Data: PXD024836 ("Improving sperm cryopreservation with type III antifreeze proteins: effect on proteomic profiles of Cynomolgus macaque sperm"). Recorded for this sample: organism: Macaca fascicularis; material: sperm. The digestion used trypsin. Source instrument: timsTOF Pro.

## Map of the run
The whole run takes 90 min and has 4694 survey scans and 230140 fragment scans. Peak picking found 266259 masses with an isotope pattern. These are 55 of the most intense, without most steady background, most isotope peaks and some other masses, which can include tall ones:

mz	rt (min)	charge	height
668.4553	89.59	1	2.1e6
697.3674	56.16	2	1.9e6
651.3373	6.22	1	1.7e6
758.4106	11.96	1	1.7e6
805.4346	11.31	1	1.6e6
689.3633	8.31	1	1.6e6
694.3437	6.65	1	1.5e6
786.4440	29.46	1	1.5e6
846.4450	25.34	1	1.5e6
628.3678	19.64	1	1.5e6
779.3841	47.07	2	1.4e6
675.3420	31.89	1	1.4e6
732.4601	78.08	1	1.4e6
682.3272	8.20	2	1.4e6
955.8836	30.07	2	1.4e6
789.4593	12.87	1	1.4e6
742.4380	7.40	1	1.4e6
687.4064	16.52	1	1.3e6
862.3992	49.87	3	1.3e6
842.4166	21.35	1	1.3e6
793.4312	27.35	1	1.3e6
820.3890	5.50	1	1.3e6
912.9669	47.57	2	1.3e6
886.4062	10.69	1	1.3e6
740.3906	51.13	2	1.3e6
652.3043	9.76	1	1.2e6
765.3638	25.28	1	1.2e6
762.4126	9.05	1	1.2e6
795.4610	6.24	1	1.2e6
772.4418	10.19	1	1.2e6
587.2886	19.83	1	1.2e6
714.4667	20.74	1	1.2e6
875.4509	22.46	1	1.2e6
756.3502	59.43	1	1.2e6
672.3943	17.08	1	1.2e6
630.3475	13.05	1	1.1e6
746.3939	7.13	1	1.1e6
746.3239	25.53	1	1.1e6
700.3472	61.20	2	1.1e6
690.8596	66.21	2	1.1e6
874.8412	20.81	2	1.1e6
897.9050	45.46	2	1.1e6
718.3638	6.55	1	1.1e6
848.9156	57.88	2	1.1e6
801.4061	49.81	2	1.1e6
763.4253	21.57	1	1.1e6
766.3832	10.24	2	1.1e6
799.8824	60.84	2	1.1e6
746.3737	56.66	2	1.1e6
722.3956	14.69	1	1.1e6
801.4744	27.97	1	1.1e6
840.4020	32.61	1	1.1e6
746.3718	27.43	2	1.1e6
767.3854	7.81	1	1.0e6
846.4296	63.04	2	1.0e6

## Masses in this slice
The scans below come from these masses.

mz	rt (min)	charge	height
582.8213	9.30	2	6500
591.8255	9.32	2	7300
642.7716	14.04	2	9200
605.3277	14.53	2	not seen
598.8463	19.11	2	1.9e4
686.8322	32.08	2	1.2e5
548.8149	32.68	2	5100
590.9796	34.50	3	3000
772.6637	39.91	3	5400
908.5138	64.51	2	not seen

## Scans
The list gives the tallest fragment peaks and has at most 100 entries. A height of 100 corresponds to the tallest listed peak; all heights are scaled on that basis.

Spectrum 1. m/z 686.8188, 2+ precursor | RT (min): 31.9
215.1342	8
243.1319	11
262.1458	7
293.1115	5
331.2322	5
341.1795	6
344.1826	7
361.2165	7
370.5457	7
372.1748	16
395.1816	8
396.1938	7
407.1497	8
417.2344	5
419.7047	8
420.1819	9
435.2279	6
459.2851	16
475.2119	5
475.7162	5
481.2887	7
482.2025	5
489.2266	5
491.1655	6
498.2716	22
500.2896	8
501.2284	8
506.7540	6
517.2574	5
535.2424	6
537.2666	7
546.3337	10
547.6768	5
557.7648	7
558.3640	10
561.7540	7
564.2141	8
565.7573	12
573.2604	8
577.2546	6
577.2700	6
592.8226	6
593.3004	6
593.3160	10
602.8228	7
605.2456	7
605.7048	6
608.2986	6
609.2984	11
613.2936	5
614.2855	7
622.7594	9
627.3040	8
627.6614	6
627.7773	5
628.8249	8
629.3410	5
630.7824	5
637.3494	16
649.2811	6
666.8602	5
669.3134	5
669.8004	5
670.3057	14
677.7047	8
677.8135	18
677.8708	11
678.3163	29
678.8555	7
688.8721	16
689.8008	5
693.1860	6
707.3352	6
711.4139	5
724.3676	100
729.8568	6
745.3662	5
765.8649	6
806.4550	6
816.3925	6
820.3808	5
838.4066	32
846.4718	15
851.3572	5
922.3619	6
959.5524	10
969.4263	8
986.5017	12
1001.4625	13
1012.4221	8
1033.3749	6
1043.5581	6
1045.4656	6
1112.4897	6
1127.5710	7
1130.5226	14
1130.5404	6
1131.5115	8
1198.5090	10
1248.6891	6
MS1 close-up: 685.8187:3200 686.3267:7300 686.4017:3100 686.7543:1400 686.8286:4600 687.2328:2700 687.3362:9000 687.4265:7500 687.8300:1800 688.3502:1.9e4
Peptide matches:
1. ELEYNPEHVSR (near certain, 99%)
Fragment matches: y6 at 724.3676; y7 at 838.4066; parent-NH3^2 at 678.3163; y4 at 498.2716; parent-H2O^2 at 677.8135; b3 at 372.1748; y9 at 1130.5226; y8 at 1001.4625; y9^2 at 565.7573; y5-H2O at 609.2984; b2 at 243.1319; b10 at 1198.5090; y5 at 627.3040; b8 at 1012.4221; y7^2 at 419.7047; internal EYN at 407.1497; a2 at 215.1342; y2 at 262.1458; y3 at 361.2165; a3 at 344.1826; y9-H2O at 1112.4897; b4 at 535.2424; y6-NH3 at 707.3352; b5 at 649.2811; y10-H2O^2 at 613.2936

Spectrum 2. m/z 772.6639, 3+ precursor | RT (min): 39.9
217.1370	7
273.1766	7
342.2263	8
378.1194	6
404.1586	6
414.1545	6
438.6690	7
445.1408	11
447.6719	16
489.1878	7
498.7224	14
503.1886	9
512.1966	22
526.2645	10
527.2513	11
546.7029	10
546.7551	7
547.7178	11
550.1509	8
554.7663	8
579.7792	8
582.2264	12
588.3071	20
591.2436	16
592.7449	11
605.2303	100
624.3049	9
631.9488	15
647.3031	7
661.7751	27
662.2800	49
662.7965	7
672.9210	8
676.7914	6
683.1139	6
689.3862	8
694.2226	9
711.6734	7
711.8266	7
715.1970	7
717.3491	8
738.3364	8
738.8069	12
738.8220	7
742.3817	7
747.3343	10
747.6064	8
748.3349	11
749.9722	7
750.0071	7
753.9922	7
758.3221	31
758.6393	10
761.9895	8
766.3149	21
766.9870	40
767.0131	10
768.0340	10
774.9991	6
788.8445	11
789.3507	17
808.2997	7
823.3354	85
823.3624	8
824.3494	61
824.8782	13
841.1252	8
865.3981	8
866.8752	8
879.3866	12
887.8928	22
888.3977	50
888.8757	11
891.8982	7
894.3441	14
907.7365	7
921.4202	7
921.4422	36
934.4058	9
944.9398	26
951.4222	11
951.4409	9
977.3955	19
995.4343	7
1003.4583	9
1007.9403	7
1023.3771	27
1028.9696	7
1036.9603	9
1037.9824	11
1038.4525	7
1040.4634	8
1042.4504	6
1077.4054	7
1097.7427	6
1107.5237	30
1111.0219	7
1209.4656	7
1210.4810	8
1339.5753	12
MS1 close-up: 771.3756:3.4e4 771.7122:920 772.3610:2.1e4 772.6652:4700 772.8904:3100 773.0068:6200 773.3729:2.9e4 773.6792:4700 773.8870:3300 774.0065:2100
Peptide matches:
1. HC(+57.02)SGHDLSEWLK(+43.01)GC(+57.02)DMNVK (toss-up, 40%)
Fragment matches: b10^2 at 605.2303; y7 at 823.3354; parent-NH3^3 at 766.9870; y9 at 1107.5237; b11^2 at 661.7751; b9 at 1023.3771; b9^2 at 512.1966; y6 at 766.3149; y8-NH3 at 977.3955; b8^2 at 447.6719; b8 at 894.3441; b12^2 at 747.3343; b6 at 694.2226; b9-H2O^2 at 503.1886; b12-H2O^2 at 738.3364; b10 at 1209.4656; b8-H2O^2 at 438.6690; y11^2 at 711.8266; b12-NH3^2 at 738.8220; y10^2 at 647.3031; b7^2 at 404.1586

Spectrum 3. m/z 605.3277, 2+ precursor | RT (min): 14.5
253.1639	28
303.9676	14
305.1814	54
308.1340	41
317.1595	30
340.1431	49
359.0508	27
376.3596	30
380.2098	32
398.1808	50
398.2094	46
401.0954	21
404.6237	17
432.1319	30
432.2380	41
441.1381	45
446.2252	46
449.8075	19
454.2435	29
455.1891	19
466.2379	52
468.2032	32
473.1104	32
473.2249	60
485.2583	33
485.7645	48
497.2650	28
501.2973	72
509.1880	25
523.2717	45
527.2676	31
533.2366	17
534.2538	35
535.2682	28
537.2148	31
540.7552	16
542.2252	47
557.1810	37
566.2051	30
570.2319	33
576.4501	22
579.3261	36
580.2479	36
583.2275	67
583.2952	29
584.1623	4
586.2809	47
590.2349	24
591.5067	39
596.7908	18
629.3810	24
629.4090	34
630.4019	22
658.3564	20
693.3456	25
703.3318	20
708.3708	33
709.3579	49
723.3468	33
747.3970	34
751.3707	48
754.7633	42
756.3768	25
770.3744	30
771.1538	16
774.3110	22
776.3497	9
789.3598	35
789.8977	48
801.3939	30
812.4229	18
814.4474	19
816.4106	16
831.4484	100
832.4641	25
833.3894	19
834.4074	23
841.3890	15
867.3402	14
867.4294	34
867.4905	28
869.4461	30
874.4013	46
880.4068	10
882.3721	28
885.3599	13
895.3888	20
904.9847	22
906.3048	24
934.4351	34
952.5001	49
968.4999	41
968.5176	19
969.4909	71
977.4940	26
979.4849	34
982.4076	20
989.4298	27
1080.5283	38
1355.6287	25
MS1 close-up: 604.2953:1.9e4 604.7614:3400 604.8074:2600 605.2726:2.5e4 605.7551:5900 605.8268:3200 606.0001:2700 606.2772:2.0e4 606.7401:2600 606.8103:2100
Peptide matches:
1. LQHSDKPVGTK (toss-up, 45%)
Fragment matches: y8 at 831.4484; y5 at 501.2973; y3 at 305.1814; b4 at 466.2379; b6 at 709.3579; b10-H2O^2 at 523.2717; y6 at 629.4090; y9 at 968.5176

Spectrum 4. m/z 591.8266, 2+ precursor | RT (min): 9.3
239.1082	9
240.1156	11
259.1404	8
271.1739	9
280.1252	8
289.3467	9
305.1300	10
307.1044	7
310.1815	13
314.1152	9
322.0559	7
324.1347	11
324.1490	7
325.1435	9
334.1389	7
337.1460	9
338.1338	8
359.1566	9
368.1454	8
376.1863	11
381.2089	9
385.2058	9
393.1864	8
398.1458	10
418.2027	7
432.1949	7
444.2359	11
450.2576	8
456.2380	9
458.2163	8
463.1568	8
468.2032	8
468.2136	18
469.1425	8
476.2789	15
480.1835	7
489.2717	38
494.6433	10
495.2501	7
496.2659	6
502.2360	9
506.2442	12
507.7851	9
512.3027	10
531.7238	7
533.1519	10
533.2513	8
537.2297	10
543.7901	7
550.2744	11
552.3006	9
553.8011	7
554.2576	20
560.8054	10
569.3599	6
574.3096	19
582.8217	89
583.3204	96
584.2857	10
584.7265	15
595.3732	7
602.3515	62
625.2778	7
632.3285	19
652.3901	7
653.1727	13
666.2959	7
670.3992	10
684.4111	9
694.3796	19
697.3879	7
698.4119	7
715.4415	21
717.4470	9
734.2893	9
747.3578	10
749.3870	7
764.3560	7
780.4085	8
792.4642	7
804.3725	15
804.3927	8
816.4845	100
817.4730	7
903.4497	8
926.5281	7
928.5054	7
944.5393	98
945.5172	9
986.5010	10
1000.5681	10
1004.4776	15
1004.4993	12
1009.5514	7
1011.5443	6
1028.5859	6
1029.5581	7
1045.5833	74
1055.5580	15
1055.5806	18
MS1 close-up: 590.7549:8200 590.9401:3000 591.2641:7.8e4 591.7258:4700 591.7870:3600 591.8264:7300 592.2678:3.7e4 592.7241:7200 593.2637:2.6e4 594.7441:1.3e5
Peptide matches:
1. HTQTILLSNR (near certain, 99%)
Fragment matches: y7 at 816.4845; y8 at 944.5393; parent-H2O^2 M+1 at 583.3204; parent-H2O^2 at 582.8217; y9 at 1045.5833; y5 at 602.3515; y4 at 489.2717; y6 at 715.4415; b6 at 694.3796; b4 at 468.2136; internal TQTI at 444.2359; y3 at 376.1863; b2 at 239.1082; y8-H2O at 926.5281; y6-NH3 at 698.4119

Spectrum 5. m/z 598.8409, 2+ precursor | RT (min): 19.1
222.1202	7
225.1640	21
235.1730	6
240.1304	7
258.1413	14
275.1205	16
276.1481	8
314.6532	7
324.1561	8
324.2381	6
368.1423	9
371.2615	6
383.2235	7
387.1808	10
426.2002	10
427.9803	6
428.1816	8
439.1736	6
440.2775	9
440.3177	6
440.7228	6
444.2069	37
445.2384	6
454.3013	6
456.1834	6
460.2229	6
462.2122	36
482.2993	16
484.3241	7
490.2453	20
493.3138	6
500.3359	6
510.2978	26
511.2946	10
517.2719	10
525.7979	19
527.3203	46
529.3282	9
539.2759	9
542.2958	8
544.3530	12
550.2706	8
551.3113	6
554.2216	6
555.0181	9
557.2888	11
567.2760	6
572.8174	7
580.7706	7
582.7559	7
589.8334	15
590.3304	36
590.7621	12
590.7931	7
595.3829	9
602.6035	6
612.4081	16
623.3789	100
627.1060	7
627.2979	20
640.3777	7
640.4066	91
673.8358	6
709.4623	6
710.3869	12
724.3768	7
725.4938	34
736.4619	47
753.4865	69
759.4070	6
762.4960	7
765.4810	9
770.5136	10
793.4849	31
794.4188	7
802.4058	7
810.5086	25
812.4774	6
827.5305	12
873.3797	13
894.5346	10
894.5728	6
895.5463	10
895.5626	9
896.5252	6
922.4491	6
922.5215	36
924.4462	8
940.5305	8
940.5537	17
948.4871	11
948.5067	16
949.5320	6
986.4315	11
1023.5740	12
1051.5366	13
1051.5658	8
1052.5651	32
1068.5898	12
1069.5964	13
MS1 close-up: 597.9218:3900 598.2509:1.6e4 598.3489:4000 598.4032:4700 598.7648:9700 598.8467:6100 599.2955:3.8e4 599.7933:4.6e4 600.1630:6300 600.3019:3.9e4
Peptide matches: no reliable match

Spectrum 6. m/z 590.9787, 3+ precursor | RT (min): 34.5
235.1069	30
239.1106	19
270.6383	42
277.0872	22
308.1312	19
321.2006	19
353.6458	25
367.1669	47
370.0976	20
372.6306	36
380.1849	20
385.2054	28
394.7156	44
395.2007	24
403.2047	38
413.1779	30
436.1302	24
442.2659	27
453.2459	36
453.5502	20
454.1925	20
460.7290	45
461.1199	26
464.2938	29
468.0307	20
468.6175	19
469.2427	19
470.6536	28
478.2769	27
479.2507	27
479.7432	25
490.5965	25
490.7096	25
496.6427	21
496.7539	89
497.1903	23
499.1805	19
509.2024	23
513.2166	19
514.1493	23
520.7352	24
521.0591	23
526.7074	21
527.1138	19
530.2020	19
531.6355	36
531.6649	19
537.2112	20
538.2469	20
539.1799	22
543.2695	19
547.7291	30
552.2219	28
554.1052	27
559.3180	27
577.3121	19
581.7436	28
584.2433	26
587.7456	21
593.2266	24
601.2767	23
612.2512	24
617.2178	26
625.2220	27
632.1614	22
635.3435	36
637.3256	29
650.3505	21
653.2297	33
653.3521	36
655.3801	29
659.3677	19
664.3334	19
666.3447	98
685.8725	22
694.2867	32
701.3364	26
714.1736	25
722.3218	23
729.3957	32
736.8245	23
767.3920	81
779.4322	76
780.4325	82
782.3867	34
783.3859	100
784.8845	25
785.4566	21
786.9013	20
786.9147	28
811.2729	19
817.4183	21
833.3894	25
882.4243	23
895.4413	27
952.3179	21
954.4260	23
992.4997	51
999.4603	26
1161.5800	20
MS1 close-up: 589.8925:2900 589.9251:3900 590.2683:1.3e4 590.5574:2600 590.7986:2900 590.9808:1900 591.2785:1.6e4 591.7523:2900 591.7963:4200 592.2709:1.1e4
Peptide matches:
1. LSTHQVLPQNIHPMR (near certain, 99%)
Fragment matches: b6 at 666.3447; y8^2 at 496.7539; y6 at 767.3920; b7 at 779.4322; y8 at 992.4997; y4^2 at 270.6383; y3 at 403.2047; y5 at 653.3521; y7 at 895.4413; y12^3 at 490.5965

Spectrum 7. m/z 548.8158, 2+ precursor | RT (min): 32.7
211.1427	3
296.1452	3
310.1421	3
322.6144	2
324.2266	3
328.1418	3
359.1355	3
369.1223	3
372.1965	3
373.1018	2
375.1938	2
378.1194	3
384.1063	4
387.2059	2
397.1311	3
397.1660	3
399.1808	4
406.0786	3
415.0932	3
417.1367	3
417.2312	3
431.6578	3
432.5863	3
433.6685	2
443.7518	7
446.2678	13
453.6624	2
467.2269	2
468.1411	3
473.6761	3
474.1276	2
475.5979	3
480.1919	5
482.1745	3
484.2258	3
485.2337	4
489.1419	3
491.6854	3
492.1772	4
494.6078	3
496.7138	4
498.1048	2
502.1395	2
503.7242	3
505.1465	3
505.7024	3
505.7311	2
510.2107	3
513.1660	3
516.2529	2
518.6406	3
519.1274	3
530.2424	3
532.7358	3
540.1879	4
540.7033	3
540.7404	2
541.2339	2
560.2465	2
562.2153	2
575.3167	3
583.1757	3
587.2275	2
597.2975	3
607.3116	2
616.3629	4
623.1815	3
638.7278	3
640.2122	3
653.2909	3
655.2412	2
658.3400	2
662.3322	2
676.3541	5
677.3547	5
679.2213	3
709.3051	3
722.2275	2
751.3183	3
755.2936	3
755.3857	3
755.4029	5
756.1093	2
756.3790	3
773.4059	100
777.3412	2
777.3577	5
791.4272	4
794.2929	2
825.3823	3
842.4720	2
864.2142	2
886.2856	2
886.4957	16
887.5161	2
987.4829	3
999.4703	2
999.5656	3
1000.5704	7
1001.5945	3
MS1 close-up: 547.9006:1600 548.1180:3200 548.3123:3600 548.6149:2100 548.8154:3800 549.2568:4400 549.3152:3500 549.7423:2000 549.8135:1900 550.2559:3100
Peptide matches:
1. PLIPTEASIR (near certain, 99%)
Fragment matches: y7 at 773.4059; y8 at 886.4957; y4 at 446.2678; y8^2 at 443.7518; y6 at 676.3541; y7-H2O at 755.4029; internal PTEA at 399.1808; b8-H2O at 791.4272; y7-NH3 at 756.3790; y9 at 999.5656; y5 at 575.3167; b3 at 324.2266; b2 at 211.1427; y7^2 at 387.2059; y6-H2O at 658.3400

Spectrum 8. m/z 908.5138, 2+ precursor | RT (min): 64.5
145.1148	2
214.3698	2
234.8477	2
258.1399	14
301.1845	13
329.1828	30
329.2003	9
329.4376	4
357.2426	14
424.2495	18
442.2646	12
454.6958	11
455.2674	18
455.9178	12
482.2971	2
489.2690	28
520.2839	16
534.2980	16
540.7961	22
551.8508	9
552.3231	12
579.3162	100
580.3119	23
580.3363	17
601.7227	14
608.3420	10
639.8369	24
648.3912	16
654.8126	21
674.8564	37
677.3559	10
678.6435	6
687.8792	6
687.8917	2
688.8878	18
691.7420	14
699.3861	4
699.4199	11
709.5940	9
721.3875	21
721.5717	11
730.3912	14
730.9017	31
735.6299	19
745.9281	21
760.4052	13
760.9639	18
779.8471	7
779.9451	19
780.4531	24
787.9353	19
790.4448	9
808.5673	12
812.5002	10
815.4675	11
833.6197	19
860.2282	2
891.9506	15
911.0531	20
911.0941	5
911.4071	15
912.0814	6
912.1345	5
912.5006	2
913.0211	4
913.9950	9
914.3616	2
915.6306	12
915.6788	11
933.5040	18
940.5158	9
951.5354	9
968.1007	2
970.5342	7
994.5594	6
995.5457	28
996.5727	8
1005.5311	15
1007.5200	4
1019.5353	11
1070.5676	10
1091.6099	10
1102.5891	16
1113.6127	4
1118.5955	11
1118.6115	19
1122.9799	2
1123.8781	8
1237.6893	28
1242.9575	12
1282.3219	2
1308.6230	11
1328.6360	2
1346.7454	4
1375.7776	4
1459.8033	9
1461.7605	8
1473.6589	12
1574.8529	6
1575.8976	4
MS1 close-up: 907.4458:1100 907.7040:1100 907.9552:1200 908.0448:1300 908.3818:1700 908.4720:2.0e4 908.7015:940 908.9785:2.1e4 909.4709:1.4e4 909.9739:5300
Peptide matches:
1. SVAAIHPSLEIPMLIPK (near certain, 99%)
Fragment matches: b6 at 579.3162; b4 at 329.1828; y11 at 1237.6893; y14^2 M+1 at 780.4531; b14-H2O^2 at 721.3875; y14^2 at 779.9451; b11 at 1118.6115; b5-H2O at 424.2495; internal IPML at 455.2674; b10 at 1005.5311; b3 at 258.1399; y3 at 357.2426; b14^2 at 730.3912; a4 at 301.1845; b5 at 442.2646; y15^2 at 815.4675; b12^2 at 608.3420; b14 at 1459.8033; y12^2 at 687.8917

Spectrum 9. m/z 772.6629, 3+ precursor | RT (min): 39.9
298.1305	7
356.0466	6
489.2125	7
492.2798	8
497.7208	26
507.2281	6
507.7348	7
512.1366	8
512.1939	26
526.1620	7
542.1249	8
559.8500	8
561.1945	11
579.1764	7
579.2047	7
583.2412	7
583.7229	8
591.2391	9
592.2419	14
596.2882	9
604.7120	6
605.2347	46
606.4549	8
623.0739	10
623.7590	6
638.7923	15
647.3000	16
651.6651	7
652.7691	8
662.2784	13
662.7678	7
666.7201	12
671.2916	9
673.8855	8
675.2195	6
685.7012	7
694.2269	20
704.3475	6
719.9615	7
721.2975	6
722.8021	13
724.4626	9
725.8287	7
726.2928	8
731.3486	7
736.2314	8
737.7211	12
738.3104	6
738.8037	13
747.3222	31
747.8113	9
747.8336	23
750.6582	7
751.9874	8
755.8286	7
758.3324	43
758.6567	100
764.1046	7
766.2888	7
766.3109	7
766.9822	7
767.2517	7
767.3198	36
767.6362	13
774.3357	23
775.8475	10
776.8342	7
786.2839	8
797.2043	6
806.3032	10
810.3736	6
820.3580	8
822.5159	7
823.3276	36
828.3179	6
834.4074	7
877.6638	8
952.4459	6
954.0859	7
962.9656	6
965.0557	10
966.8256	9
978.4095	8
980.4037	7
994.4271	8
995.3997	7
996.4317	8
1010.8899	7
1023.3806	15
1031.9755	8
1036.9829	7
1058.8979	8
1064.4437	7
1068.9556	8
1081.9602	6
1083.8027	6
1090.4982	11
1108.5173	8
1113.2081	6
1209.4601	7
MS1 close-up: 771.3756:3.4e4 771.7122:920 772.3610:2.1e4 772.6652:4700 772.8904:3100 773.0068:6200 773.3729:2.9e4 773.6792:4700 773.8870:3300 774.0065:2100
Peptide matches:
1. HC(+57.02)SGHDLSEWLK(+43.01)GC(+57.02)DMNVK (toss-up, 40%)
Fragment matches: b10^2 at 605.2347; y7 at 823.3276; b13-NH3^2 at 767.3198; b12^2 at 747.3222; y8^2 at 497.7208; b9^2 at 512.1939; b6 at 694.2269; y10^2 at 647.3000; b9 at 1023.3806; y10-NH3^2 at 638.7923; b12-NH3^2 at 738.8037; y9-NH3 at 1090.4982; b5-H2O at 561.1945; y7-NH3 at 806.3032; y8 at 994.4271; b11-H2O^2 at 652.7691; b10 at 1209.4601; b5 at 579.2047; y6 at 766.3109; parent-NH3^3 at 766.9822; b12-H2O^2 at 738.3104

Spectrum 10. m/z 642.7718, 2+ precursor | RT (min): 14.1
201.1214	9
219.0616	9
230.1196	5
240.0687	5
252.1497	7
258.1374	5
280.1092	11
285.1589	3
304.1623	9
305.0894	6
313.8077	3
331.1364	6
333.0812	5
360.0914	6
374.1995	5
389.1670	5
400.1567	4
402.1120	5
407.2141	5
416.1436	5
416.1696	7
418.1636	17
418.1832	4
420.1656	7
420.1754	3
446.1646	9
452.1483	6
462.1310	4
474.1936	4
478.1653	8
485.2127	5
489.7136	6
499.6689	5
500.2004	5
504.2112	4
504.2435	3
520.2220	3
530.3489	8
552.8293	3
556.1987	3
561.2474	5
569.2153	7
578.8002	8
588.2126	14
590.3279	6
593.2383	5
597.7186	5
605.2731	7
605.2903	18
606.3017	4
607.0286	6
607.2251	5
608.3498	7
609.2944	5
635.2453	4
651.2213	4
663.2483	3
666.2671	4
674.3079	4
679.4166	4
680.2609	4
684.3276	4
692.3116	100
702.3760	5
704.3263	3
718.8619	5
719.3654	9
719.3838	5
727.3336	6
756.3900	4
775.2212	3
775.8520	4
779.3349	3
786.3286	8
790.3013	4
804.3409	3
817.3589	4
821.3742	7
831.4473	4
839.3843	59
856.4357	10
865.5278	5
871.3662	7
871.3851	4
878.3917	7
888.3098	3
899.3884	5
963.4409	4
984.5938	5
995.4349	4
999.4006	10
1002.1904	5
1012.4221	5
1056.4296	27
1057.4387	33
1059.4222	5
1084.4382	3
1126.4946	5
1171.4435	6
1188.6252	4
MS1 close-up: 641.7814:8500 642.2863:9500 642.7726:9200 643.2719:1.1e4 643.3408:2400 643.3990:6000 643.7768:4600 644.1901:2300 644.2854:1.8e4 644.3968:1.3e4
Peptide matches:
1. LDGC(+57.02)FSTAEER (near certain, 99%)
Fragment matches: y6 at 692.3116; y7 at 839.3843; y9 M+1 at 1057.4387; y9 at 1056.4296; y5 at 605.2903; y8 at 999.4006; y2 at 304.1623; a2 at 201.1214; b4 at 446.1646; y3-NH3 at 416.1696; y7-H2O at 821.3742; y10 at 1171.4435; internal DGC(+57.02) at 333.0812; y8^2 at 500.2004; b5 at 593.2383; b6 at 680.2609; y6-H2O at 674.3079; y4 at 504.2435

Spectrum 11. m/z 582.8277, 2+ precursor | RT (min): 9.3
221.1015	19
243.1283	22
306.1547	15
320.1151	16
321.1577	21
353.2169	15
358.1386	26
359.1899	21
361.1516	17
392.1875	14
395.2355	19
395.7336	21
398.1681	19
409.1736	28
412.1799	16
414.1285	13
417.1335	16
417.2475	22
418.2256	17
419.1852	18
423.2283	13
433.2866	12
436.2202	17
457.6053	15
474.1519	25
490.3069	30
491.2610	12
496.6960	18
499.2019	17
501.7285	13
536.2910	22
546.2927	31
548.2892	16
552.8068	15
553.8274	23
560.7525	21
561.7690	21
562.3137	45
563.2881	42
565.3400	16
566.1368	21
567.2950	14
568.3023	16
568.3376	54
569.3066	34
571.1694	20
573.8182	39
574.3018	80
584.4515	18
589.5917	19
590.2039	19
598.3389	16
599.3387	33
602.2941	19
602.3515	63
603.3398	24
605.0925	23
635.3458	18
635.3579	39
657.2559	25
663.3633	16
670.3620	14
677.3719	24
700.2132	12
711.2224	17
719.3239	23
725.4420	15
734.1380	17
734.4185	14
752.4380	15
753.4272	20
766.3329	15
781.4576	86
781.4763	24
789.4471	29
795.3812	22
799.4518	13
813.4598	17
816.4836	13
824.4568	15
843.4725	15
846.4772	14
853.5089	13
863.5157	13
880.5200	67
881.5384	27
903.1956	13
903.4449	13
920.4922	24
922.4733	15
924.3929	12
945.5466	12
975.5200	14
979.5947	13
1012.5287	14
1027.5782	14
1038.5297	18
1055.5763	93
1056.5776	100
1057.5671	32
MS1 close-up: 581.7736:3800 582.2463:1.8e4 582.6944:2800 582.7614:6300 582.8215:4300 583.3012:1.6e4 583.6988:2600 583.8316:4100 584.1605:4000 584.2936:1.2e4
Peptide matches: no peptide assigned

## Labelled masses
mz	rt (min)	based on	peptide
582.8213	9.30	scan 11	unlabelled
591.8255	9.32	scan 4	HTQTILLSNR
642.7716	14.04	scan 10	LDGC(+57.02)FSTAEER
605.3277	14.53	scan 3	LQHSDKPVGTK (only a guess)
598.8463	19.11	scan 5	unlabelled
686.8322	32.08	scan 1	ELEYNPEHVSR
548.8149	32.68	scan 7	PLIPTEASIR
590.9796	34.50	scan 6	LSTHQVLPQNIHPMR
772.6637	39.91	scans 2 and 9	HC(+57.02)SGHDLSEWLK(+43.01)GC(+57.02)DMNVK (only a guess)
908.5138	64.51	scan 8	SVAAIHPSLEIPMLIPK